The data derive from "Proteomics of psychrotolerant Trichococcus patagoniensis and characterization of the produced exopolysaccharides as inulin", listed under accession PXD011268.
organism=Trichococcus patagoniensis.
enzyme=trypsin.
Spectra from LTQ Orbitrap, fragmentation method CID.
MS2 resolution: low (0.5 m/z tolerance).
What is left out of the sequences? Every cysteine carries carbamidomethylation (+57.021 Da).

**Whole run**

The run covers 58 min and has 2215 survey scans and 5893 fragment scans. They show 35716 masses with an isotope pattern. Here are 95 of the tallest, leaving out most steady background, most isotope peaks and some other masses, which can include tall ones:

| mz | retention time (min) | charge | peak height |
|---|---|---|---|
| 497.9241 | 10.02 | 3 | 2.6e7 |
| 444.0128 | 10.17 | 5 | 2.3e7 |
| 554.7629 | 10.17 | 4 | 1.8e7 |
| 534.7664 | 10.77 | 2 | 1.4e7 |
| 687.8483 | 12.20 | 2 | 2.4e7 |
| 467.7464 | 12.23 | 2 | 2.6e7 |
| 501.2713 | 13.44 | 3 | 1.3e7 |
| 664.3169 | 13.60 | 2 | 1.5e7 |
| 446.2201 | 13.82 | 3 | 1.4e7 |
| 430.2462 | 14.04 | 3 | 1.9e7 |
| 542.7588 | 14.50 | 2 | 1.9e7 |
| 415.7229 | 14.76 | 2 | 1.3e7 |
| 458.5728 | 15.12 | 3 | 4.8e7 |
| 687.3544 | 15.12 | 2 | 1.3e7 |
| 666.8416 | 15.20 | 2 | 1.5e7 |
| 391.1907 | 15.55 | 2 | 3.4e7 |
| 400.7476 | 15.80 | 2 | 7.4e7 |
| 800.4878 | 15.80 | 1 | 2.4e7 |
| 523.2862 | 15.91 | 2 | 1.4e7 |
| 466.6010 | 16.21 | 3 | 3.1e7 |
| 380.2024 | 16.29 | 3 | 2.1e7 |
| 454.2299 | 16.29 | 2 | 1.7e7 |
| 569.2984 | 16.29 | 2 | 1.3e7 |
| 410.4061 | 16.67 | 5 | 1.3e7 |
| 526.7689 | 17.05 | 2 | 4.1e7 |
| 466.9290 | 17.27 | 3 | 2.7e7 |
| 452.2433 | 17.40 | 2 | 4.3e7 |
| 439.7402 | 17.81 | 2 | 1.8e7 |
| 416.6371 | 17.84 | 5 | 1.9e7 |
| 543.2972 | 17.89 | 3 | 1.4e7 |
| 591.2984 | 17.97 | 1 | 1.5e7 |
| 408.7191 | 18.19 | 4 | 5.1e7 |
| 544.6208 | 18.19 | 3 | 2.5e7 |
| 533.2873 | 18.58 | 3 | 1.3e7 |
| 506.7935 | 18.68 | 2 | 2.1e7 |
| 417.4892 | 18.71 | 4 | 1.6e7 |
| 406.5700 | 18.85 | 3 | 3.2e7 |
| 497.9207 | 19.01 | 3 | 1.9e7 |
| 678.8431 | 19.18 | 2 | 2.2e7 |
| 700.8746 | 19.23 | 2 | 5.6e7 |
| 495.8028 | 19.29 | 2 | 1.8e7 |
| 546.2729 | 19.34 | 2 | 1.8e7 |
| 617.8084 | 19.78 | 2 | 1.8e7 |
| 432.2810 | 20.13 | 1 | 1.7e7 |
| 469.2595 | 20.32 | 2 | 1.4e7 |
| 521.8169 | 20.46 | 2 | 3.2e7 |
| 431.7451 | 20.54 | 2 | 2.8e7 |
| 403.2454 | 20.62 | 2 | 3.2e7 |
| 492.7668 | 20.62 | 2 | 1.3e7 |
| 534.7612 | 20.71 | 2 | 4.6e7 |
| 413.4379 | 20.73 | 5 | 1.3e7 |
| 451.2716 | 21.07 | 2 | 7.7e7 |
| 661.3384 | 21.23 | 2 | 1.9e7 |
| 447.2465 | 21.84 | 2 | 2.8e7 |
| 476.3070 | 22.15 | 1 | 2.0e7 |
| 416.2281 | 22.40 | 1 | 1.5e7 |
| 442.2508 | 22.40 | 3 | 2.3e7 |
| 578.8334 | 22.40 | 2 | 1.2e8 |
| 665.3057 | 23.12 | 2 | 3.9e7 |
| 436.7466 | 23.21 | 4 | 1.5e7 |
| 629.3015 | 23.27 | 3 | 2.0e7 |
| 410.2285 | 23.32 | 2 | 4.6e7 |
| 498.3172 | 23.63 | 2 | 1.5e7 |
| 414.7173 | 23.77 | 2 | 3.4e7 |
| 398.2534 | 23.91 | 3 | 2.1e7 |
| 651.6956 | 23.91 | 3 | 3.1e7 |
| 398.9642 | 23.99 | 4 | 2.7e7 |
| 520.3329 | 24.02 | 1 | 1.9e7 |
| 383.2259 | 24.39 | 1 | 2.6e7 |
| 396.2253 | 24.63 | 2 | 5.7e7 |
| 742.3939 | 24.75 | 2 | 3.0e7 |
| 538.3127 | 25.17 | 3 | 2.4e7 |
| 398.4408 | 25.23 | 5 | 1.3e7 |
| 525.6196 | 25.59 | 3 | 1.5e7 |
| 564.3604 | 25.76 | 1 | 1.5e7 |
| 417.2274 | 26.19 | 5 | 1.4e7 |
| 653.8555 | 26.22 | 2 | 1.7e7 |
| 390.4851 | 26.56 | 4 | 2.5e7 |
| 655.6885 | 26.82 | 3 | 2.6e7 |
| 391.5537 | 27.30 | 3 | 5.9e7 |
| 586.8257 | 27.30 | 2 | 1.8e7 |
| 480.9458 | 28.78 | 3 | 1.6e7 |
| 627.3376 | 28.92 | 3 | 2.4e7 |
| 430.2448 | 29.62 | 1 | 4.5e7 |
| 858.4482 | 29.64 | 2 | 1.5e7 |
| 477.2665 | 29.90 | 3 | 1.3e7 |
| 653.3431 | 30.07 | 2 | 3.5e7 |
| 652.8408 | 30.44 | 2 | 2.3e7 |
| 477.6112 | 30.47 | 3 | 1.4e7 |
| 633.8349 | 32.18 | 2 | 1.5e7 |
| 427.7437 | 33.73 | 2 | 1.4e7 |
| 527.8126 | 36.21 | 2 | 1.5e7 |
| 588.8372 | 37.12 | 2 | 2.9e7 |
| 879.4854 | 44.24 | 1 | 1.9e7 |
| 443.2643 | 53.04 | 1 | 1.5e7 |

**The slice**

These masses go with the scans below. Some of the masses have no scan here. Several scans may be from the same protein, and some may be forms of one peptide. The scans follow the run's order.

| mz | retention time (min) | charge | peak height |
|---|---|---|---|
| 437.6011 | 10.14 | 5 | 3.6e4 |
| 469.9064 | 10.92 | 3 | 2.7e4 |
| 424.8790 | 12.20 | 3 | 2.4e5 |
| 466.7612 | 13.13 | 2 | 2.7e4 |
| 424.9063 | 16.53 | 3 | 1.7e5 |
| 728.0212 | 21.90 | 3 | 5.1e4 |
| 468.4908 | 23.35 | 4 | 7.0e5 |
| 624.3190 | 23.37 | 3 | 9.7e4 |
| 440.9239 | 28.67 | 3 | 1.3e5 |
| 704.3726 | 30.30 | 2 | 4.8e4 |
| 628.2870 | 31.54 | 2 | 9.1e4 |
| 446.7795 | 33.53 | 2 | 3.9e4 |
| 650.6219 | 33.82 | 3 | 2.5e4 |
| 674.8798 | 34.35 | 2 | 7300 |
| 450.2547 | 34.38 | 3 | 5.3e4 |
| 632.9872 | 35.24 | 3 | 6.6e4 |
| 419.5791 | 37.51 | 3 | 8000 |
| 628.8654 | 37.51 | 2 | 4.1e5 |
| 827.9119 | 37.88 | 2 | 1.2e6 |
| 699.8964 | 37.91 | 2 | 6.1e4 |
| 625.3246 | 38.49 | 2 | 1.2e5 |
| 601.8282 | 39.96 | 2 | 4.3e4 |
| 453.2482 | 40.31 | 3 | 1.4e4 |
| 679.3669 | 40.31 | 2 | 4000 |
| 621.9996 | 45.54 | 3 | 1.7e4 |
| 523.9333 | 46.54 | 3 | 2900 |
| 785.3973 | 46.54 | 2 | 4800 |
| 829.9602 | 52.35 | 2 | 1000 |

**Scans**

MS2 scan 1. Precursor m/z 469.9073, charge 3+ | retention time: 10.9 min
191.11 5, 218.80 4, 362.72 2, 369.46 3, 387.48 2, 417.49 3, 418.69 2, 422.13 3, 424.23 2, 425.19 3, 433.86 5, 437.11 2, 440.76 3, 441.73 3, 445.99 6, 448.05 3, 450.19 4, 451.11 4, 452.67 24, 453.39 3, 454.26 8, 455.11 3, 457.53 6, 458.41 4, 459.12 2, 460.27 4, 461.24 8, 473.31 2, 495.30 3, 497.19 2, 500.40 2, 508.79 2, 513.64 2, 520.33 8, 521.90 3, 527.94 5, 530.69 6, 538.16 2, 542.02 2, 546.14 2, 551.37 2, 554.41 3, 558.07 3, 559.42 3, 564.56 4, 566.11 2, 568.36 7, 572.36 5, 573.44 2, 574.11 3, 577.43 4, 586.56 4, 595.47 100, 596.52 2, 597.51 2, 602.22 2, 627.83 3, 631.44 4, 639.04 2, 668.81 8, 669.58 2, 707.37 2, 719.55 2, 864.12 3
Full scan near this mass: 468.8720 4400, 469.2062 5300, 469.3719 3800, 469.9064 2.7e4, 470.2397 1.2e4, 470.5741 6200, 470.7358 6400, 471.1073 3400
Peak annotations: 453.39 (y(9)++); 595.47 (y(12)++ +GKV); 668.81 (y(13)++ +F); 707.37 (b(7)); 191.11 (a(2))
Sequences that fit:
1. AFGKVM[+15.9949]GQGQGPSK, likely

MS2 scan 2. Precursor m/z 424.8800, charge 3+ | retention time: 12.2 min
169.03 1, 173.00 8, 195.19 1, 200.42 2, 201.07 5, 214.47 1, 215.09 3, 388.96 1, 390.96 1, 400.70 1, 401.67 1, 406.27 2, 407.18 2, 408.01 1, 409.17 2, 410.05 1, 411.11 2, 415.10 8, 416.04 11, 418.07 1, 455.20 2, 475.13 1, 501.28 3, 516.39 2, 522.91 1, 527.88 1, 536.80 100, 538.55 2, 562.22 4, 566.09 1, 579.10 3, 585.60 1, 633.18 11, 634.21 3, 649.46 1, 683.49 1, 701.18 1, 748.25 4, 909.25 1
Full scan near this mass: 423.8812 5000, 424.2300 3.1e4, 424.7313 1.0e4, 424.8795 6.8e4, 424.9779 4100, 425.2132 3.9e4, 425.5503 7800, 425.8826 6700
Peak annotations: 501.28 (b(9)++); 536.80 (y(4) or b(5))
Sequences that fit:
1. AFFNGQAQHPR, likely

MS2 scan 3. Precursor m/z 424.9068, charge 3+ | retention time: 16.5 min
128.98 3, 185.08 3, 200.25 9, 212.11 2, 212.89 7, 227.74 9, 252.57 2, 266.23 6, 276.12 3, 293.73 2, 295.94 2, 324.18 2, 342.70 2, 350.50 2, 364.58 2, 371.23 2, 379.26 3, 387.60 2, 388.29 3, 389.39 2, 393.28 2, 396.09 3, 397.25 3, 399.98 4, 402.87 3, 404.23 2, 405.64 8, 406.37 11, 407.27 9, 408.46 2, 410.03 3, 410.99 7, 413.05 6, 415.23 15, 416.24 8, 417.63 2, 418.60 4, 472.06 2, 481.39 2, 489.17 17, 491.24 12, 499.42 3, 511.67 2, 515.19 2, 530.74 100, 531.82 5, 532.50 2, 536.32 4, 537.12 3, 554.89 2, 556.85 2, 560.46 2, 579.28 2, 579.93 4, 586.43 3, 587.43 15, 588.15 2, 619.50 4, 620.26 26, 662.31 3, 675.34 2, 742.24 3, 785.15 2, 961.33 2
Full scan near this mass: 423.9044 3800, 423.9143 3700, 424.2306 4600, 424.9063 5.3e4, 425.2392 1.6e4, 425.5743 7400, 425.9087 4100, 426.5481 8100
Peak annotations: 276.12 (y(2) +EK); 662.31 (y(5) +KEE); 530.74 (y(9)++); 587.43 (y(10)++ +I); 499.42 (b(9)++); 185.08 (a(2))
Sequences that fit:
1. VIVEVAKEEEK, confident

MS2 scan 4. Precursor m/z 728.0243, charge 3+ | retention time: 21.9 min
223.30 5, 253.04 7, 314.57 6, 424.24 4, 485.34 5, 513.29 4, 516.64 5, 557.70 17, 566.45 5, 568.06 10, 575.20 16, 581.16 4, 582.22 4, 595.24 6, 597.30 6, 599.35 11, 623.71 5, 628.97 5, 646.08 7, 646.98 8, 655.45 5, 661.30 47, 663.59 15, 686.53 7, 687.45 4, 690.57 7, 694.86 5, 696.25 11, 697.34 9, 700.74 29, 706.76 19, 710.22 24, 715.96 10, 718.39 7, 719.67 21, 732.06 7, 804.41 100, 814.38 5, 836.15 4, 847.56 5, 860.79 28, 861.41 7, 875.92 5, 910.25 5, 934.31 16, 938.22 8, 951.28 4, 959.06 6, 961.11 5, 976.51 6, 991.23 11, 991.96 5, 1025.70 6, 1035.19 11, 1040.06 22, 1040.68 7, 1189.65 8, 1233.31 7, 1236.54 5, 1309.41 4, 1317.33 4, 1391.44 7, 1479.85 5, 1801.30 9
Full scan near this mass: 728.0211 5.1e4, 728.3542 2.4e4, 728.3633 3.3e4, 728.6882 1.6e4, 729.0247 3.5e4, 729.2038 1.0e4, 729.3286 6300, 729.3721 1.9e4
Peak annotations: 847.56 (y(7)); 424.24 (y(7)++); 1189.65 (y(10) +NEV); 595.24 (y(10)++); 646.08 (y(11)++ +T); 696.25 (y(12)++ +T); 804.41 (y(14)++ +SE); 860.79 (y(15)++ +I); 934.31 (y(16)++ +M[+15.9949]); 991.23 (y(17)++ +N); 661.30 (y(17)+++); 1035.19 (y(18)++ +S); 690.57 (y(18)+++); 575.20 (b(5)); 1236.54 (b(11)); 961.11 (b(17)++); 485.34 (y(4)-H2O); 976.51 (b(9)-NH3)
Sequences that fit:
1. LSNM[+15.9949]ISETTNEVDTQKLDK, confident

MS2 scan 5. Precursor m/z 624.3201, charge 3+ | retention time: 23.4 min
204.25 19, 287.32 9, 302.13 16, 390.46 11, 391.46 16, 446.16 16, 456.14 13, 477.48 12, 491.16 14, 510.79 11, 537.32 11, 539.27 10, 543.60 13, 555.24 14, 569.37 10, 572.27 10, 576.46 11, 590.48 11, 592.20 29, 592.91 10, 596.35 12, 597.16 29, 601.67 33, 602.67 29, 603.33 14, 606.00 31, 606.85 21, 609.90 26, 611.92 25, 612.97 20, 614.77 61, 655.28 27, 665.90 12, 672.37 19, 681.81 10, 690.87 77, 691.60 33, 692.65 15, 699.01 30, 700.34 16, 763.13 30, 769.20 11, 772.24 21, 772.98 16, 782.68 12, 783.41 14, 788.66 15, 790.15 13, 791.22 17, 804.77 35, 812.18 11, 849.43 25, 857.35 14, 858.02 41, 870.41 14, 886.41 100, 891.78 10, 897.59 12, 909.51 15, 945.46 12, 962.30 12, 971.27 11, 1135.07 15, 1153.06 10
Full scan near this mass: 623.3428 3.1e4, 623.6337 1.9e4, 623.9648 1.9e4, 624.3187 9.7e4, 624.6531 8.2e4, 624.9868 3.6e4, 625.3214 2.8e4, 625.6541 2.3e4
Peak annotations: 909.51 (y(8)); 611.92 (y(11)++ +SLL); 655.28 (y(12)++ +S); 690.87 (y(13)++ +A); 858.02 (y(16)++ +GNY); 886.41 (y(17)++ +G); 491.16 (b(5)); 849.43 (b(9)); 962.30 (b(10) +L)
Sequences that fit:
1. VGGNYASSLLPGKEAHDR, confident

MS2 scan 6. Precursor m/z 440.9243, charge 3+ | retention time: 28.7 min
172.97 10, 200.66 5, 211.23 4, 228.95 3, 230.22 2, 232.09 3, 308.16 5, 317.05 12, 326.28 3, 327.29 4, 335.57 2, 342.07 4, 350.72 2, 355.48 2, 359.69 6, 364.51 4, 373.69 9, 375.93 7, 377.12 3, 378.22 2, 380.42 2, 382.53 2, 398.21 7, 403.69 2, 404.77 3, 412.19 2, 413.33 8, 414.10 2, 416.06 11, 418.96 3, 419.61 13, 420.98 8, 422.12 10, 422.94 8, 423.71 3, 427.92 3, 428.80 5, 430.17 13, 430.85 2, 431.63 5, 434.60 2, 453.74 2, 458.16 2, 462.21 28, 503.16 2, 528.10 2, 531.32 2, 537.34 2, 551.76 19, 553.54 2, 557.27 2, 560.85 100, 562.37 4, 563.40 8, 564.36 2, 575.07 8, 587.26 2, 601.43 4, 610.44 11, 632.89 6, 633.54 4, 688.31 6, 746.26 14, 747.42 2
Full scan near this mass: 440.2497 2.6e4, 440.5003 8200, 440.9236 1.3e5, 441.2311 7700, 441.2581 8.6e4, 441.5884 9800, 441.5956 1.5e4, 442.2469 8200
Peak annotations: 462.21 (y(4)); 575.07 (y(5) +L); 688.31 (y(6) +L); 560.85 (y(9)++ +REM[+15.9949]); 610.44 (y(10)++ +V); 317.05 (b(5)++); 746.26 (b(6) +L); 373.69 (b(6)++); 430.17 (b(7)++ +L); 551.76 (y(9)-H2O++); 420.98 (b(7)-H2O++); 172.97 (a(2)); 747.42 (b(6) 13C)
Sequences that fit:
1. TVREM[+15.9949]LLTLTK, confident

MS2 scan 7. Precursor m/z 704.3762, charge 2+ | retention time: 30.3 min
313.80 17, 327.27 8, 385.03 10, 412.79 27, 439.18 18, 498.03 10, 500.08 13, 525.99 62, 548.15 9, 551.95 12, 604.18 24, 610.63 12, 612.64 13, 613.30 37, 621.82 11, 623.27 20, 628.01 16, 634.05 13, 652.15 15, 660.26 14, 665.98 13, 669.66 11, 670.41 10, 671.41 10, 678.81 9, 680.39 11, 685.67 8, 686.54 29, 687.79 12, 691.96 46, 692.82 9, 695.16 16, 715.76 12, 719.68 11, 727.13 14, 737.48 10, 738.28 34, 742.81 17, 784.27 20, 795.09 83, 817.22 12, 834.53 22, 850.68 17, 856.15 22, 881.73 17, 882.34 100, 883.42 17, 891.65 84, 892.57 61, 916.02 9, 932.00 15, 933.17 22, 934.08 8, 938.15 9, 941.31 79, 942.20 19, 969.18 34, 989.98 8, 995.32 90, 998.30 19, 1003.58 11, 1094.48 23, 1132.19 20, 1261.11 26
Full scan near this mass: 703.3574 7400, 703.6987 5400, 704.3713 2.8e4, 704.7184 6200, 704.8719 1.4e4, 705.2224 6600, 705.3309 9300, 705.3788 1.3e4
Peak annotations: 439.18 (y(3) +YEK); 551.95 (y(4) +I); 738.28 (y(6) +GE); 795.09 (y(7) +G); 882.34 (y(8) +S); 995.32 (y(9) +L); 1094.48 (y(10) +V); 604.18 (y(11)++ +I); 313.80 (b(3) +AEI); 525.99 (b(5) +VL); 613.30 (b(6) +S); 727.13 (b(8) +GG); 856.15 (b(9) +E); 969.18 (b(10) +I); 1132.19 (b(11) +Y); 652.15 (b(7)-H2O); 385.03 (a(4)); 498.03 (a(5) or y(9)++); 695.16 (prec-H2O++); 883.42 (y(8) 13C)
Sequences that fit:
1. AEIVLSGGEIYEK, confident

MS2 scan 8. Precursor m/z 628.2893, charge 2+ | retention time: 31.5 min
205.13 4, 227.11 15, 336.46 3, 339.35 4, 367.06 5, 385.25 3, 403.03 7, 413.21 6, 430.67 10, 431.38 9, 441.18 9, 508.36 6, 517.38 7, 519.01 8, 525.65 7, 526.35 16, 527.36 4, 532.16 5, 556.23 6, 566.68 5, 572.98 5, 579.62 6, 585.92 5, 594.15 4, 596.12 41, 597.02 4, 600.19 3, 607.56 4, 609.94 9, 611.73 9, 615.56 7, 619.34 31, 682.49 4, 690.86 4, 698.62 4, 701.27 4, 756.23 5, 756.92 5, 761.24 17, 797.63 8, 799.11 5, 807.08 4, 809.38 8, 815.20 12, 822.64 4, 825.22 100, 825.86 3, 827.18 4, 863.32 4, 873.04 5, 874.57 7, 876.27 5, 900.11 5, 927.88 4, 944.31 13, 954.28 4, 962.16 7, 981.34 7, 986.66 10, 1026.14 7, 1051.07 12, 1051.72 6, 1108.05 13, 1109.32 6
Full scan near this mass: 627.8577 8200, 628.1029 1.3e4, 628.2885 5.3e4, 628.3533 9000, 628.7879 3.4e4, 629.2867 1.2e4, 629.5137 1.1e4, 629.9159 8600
Peak annotations: 441.18 (y(3) +FFK); 556.23 (y(4) +D); 825.22 (y(7) +PTA); 954.28 (y(8) +E); 1051.07 (y(9) +P); 526.35 (y(9)++); 1108.05 (y(10) +G); 430.67 (b(4)); 815.20 (b(8)); 962.16 (b(9) +F); 1109.32 (b(10) +F); 944.31 (b(9)-H2O); 403.03 (a(4)); 619.34 (prec-H2O++)
Sequences that fit:
1. M[+15.9949]GPEPTADFFK, confident

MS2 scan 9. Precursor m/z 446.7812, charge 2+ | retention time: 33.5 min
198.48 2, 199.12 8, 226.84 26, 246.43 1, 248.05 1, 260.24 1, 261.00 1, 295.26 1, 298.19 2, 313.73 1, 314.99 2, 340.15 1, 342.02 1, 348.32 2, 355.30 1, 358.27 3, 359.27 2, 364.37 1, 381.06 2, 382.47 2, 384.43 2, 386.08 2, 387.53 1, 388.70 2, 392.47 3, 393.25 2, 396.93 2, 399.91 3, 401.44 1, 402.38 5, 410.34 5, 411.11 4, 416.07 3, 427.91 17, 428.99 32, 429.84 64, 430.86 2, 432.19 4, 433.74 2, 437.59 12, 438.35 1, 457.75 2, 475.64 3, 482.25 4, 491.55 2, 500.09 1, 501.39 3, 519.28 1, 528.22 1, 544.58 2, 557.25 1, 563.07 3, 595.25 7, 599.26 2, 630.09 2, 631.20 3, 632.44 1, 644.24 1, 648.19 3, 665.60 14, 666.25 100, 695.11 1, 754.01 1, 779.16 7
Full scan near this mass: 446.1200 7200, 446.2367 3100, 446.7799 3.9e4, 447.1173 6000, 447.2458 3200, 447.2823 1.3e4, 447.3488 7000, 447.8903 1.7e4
Peak annotations: 381.06 (y(3) +SFK); 482.25 (y(4) +T); 595.25 (y(5) +L); 666.25 (y(6) +A); 226.84 (b(2) +II); 648.19 (y(6)-H2O); 199.12 (a(2)); 437.59 (prec-H2O++)
Sequences that fit:
1. IIALTSFK, confident

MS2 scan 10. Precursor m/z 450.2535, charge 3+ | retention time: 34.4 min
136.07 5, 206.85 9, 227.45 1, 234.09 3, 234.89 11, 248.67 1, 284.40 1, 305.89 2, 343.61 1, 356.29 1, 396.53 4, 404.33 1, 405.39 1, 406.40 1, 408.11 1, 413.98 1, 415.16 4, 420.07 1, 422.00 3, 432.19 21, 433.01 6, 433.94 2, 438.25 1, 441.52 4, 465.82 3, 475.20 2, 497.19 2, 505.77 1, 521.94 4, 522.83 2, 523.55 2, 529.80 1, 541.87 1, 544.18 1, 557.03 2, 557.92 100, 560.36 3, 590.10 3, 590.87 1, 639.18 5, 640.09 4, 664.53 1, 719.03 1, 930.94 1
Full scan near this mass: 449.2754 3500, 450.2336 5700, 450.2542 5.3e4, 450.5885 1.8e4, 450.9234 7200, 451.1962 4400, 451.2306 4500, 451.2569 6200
Peak annotations: 465.82 (y(8)++); 557.92 (y(10)++ +AI); 639.18 (y(11)++ +Y); 234.89 (b(2) +AY); 206.85 (a(2)); 136.07 (imm Y)
Sequences that fit:
1. AYAILNAIEDKK, probable

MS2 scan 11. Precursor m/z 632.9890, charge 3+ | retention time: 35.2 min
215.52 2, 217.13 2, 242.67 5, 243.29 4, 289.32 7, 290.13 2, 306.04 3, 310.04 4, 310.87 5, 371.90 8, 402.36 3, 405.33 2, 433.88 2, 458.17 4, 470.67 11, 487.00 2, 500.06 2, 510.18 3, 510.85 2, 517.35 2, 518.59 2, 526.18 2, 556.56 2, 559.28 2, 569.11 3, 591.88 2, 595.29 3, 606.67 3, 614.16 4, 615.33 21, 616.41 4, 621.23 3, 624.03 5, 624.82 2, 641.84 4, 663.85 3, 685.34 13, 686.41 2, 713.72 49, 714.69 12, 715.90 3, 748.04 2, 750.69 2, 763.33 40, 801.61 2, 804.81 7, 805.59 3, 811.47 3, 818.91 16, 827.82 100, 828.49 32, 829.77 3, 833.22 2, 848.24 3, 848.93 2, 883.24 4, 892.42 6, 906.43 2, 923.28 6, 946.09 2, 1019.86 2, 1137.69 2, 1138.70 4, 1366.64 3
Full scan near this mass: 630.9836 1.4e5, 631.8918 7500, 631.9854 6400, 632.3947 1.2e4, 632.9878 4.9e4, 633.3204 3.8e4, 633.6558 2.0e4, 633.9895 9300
Peak annotations: 289.32 (y(2) +NR); 402.36 (y(7)++); 606.67 (y(10)++ +NFF); 641.84 (y(11)++ +A); 685.34 (y(12)++ +S); 713.72 (y(13)++ +G); 763.33 (y(14)++ +V); 827.82 (y(15)++ +E); 892.42 (y(16)++ +E); 243.29 (b(2) +IE); 371.90 (b(3) +E); 615.33 (b(6) +VGS); 818.91 (y(15)-H2O++); 510.18 (b(5)-H2O); 624.03 (b(12)-H2O++); 470.67 (y(13)-H2O+++ or y(13)-NH3+++)
Sequences that fit:
1. IEEVGSANFFGITKDNR, confident

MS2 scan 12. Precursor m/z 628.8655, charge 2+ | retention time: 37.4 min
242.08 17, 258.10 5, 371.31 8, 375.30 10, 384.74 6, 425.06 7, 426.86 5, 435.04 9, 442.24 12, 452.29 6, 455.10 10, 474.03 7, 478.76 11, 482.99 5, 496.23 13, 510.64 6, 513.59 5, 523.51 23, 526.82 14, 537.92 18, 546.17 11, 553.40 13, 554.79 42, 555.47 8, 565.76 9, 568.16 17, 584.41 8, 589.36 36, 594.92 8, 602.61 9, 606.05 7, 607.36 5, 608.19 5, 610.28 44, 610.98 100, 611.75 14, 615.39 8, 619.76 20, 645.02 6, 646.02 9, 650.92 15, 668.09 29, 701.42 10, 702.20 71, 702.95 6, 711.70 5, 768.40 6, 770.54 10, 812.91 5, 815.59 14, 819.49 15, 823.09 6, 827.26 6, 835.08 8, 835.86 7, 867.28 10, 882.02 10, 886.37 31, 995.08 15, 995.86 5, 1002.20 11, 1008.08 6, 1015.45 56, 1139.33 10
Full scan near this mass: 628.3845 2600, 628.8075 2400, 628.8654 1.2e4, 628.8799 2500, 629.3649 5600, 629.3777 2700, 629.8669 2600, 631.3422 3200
Peak annotations: 375.30 (y(3) +ISR); 474.03 (y(4) +V); 589.36 (y(5) +D); 702.20 (y(6) +I); 815.59 (y(7) +I); 886.37 (y(8) +A); 1015.45 (y(9) +E); 242.08 (b(2) +LQ); 371.31 (b(3) +E); 442.24 (b(4) +A); 668.09 (b(6) +II); 425.06 (b(4)-NH3); 619.76 (prec-H2O++)
Sequences that fit:
1. LQEAIIDVISR, confident

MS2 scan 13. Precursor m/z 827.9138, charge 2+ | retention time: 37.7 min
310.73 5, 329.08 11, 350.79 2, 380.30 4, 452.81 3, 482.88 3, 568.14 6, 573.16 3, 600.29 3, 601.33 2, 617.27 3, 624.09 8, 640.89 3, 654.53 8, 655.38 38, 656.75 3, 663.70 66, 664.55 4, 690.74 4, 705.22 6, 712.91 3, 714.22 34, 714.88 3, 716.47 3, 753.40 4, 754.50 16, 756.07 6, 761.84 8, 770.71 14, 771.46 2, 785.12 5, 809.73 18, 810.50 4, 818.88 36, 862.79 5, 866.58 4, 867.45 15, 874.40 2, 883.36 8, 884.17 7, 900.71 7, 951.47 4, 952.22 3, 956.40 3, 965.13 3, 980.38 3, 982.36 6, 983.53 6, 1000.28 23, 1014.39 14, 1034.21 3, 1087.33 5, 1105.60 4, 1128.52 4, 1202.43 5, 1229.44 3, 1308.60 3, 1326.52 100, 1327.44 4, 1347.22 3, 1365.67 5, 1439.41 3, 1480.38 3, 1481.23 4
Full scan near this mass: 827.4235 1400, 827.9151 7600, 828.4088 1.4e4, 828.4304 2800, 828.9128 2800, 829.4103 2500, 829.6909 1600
Peak annotations: 568.14 (y(4)); 655.38 (y(5) +S); 754.50 (y(6) +V); 867.45 (y(7) +I); 1014.39 (y(8) +F); 1128.52 (y(9) +N); 1229.44 (y(10) +T); 1326.52 (y(11) +P); 663.70 (y(11)++); 714.22 (y(12)++ +T); 770.71 (y(13)++ +L); 329.08 (b(4)); 1000.28 (b(10)); 1087.33 (b(11) +S); 1202.43 (b(12) +D); 1365.67 (b(13) +Y); 1308.60 (y(11)-H2O); 624.09 (b(7)-NH3); 883.36 (b(9)-H2O); 982.36 (b(10)-H2O); 983.53 (b(10)-NH3); 818.88 (prec-H2O++); 1327.44 (y(11) 13C)
Sequences that fit:
1. GGLTPTNFIVSDYDR, confident

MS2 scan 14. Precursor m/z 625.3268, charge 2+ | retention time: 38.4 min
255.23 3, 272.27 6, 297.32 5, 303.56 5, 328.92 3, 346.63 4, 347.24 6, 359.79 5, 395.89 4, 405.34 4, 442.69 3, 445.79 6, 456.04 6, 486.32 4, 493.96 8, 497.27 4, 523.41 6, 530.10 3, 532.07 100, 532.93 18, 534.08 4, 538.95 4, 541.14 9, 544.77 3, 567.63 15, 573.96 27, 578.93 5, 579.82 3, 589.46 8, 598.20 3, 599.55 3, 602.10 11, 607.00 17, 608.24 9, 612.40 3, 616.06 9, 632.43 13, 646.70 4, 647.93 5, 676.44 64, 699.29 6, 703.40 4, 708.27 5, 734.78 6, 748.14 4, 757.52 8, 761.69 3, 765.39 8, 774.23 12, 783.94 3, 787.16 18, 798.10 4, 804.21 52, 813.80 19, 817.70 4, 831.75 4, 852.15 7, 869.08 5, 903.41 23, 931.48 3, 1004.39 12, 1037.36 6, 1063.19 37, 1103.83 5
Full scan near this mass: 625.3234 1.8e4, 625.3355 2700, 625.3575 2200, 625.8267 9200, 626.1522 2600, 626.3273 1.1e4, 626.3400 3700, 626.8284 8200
Peak annotations: 676.44 (y(5)); 804.21 (y(6) +Q); 903.41 (y(7) +V); 1063.19 (y(8) +C); 532.07 (y(8)++); 573.96 (b(5)); 1004.39 (b(8) +PFW); 787.16 (y(6)-NH3); 328.92 (b(3)-H2O); 616.06 (prec-H2O++)
Sequences that fit:
1. SVCVQPFWVK, confident

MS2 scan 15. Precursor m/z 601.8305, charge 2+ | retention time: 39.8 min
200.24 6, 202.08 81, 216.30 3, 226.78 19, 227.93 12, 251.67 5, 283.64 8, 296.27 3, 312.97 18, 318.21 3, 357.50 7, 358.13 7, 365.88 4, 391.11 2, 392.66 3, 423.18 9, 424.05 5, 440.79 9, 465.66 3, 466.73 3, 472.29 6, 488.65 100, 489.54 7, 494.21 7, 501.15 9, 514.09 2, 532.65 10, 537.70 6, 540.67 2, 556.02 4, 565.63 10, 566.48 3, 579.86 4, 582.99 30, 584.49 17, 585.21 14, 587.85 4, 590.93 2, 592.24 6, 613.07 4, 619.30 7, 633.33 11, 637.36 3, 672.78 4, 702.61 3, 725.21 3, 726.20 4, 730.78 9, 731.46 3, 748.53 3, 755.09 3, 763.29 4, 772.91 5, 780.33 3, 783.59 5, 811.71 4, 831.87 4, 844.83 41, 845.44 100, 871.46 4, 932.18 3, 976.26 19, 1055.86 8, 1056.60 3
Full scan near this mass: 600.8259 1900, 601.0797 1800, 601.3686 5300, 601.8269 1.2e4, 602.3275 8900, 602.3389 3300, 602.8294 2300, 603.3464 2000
Peak annotations: 472.29 (y(4)); 619.30 (y(5) +F); 845.44 (y(7) +PE); 423.18 (y(7)++); 976.26 (y(8) +M); 488.65 (y(8)++); 584.49 (b(5)); 1056.60 (b(9))
Sequences that fit:
1. LLMPEFPVEK, confident

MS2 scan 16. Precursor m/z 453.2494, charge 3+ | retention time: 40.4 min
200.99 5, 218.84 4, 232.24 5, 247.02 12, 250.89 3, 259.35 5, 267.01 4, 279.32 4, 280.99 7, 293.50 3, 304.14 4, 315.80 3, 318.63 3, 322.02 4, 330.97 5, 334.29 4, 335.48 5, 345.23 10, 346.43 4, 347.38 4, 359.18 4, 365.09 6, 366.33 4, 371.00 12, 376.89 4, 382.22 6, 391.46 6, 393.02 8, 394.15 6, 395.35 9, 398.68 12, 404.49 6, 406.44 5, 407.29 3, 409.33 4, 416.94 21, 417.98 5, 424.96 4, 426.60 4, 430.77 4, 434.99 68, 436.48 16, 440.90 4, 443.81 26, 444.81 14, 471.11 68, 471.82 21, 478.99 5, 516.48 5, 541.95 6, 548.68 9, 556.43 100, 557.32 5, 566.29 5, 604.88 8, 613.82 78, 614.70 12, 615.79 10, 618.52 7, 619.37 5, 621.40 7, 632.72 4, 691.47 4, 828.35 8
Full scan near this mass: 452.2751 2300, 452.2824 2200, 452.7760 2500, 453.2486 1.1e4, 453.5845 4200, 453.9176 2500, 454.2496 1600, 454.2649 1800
Peak annotations: 828.35 (y(6)); 471.11 (y(7)++ +L); 556.43 (y(9)++ +GI); 613.82 (y(10)++ +D); 247.02 (b(2) +MD); 416.94 (b(4) +GI); 371.00 (b(7)++ +LPL); 417.98 (b(4) 13C)
Sequences that fit:
1. MDGILPLWKER, confident

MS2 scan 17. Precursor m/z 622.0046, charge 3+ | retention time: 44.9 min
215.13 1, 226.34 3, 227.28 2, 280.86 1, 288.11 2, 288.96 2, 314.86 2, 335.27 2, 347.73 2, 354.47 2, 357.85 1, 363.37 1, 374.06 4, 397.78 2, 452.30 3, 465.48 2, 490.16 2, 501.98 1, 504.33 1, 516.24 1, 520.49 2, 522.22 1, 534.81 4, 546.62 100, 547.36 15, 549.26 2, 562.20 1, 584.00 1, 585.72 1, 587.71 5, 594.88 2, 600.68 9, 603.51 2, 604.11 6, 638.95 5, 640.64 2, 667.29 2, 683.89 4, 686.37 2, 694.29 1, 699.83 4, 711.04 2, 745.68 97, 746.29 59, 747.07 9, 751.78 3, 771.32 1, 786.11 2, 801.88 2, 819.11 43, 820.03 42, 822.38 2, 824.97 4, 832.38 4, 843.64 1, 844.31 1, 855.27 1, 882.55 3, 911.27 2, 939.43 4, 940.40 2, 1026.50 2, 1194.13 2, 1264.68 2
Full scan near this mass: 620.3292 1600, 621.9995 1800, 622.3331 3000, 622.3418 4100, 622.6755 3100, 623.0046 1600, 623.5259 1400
Peak annotations: 745.68 (y(13)++); 819.11 (y(14)++ +M[+15.9949]); 546.62 (y(14)+++); 374.06 (b(3) +LLM[+15.9949]); 600.68 (b(10)++); 452.30 (y(8)-H2O++)
Sequences that fit:
1. LLM[+15.9949]PEFPVEKFVEAAK, probable

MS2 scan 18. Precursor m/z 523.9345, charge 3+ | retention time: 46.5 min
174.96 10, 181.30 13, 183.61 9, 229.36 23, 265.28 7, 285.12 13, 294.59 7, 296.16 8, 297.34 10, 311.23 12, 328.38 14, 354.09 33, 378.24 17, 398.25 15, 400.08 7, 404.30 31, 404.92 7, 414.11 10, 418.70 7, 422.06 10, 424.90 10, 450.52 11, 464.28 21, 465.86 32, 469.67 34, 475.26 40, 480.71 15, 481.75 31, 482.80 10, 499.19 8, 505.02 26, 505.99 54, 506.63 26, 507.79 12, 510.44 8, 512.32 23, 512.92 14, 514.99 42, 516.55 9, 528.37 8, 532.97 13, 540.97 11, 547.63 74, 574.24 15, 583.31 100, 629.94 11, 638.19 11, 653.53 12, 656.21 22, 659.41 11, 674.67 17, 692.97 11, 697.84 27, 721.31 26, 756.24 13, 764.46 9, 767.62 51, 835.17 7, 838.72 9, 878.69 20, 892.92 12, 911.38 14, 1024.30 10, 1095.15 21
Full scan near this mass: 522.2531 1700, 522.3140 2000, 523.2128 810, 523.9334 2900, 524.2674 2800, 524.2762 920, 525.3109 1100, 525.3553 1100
Peak annotations: 174.96 (y(1) +R); 404.30 (y(4) +GAT); 475.26 (y(5) +A); 659.41 (y(7) +IA); 653.53 (y(13)++); 265.28 (b(2) +TY); 764.46 (b(7)); 911.38 (b(8) +F); 1024.30 (b(9) +I); 512.92 (b(9)++); 528.37 (y(6)-H2O)
Sequences that fit:
1. TYEDALAFIAAGATR, probable

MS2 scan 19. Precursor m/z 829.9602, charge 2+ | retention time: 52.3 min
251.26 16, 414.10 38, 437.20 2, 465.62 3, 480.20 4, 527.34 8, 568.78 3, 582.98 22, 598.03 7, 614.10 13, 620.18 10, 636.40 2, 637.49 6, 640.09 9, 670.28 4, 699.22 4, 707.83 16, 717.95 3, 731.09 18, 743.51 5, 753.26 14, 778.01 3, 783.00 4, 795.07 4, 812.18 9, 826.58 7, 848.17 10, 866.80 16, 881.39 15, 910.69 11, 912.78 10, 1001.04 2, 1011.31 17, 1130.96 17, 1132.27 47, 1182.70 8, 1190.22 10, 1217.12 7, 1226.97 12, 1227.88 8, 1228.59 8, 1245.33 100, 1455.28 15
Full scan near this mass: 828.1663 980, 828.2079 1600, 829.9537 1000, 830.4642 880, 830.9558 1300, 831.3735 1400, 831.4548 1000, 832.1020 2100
Peak annotations: 414.10 (y(4)); 527.34 (y(5) +I); 640.09 (y(6) +L); 753.26 (y(7) +L); 881.39 (y(8) +Q); 620.18 (y(11)++ +DLE); 778.01 (b(7)); 1132.27 (b(10) +QLL); 1245.33 (b(11) +I); 1455.28 (b(13) +PI); 1001.04 (b(9)-H2O); 1228.59 (b(11)-NH3)
Sequences that fit:
1. FSGEDLEQLLIPIGK, confident

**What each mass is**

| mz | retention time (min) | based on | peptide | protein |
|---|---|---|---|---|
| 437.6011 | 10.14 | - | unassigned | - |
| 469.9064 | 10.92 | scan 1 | AFGKVM[+15.9949]GQGQGPSK (uncertain) | rnc, if the peptide is right |
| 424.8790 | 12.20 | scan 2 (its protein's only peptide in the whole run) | AFFNGQAQHPR (uncertain) | Putative transposase (A0A2T5IDU1), if the peptide is right (rests on one peptide) |
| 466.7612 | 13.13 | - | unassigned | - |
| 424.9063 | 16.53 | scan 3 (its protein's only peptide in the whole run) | VIVEVAKEEEK | groES (rests on one peptide) |
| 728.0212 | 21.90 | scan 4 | LSNM[+15.9949]ISETTNEVDTQKLDK | V/A-type H+-transporting ATPase subunit C (A0A2T5IRG5) |
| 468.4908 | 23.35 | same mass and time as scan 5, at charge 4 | VGGNYASSLLPGKEAHDR | Branched-chain-amino-acid aminotransferase (A0A2T5I8S7) |
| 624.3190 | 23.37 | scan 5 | VGGNYASSLLPGKEAHDR | Branched-chain-amino-acid aminotransferase (A0A2T5I8S7) |
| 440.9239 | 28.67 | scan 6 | TVREM[+15.9949]LLTLTK | Agmatinase (A0A2T5IMV2) |
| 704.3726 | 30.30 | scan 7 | AEIVLSGGEIYEK | DeoR family transcriptional regulator (A0A2T5IGK1) |
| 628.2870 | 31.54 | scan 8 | M[+15.9949]GPEPTADFFK | mutM |
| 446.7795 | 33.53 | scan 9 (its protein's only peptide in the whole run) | IIALTSFK | RpiR family transcriptional regulator (A0A2T5ICS1) (rests on one peptide) |
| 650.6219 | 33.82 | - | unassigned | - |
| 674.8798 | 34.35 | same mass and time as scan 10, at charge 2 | AYAILNAIEDKK | Helix-turn-helix protein (A0A2T5IK14) |
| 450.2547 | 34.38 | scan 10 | AYAILNAIEDKK | Helix-turn-helix protein (A0A2T5IK14) |
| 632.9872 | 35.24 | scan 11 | IEEVGSANFFGITKDNR | Branched-chain-amino-acid aminotransferase (A0A2T5I8S7) |
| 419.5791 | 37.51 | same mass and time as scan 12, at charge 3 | LQEAIIDVISR | mutM |
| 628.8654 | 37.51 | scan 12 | LQEAIIDVISR | mutM |
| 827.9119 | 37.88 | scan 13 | GGLTPTNFIVSDYDR | Branched-chain-amino-acid aminotransferase (A0A2T5I8S7) |
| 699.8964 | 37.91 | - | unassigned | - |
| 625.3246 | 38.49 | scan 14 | SVCVQPFWVK | deoC |
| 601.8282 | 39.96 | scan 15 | LLMPEFPVEK | Branched-chain-amino-acid aminotransferase (A0A2T5I8S7) |
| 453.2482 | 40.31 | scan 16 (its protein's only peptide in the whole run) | MDGILPLWKER | truB (rests on one peptide) |
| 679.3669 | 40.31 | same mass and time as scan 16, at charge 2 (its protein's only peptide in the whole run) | MDGILPLWKER | truB (rests on one peptide) |
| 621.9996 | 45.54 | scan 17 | LLM[+15.9949]PEFPVEKFVEAAK | Branched-chain-amino-acid aminotransferase (A0A2T5I8S7) |
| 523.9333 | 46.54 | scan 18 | TYEDALAFIAAGATR | deoC |
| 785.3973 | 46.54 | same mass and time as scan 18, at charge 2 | TYEDALAFIAAGATR | deoC |
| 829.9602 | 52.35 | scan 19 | FSGEDLEQLLIPIGK | V/A-type H+-transporting ATPase subunit C (A0A2T5IRG5) |

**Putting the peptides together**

- Scans 4 and 19: 2 peptides of V/A-type H+-transporting ATPase subunit C (C8U37_101252, A0A2T5IRG5). These scans cover residues 105-119 and 254-272 of its 335 residues.
- Scans 5, 11, 13, 15 and 17: 5 peptides of Branched-chain-amino-acid aminotransferase (C8U37_1301, A0A2T5I8S7). These scans cover residues 99-114, 169-183, 194-211 and 227-243 of its 349 residues.
- Scans 8 and 12: 2 peptides of Formamidopyrimidine-DNA glycosylase (mutM, A0A2T5IQX8). These scans cover residues 134-144 and 203-213 of its 294 residues.
- Scans 14 and 18: 2 peptides of Deoxyribose-phosphate aldolase (deoC, A0A2T5IKD9). These scans cover residues 37-46 and 190-204 of its 221 residues.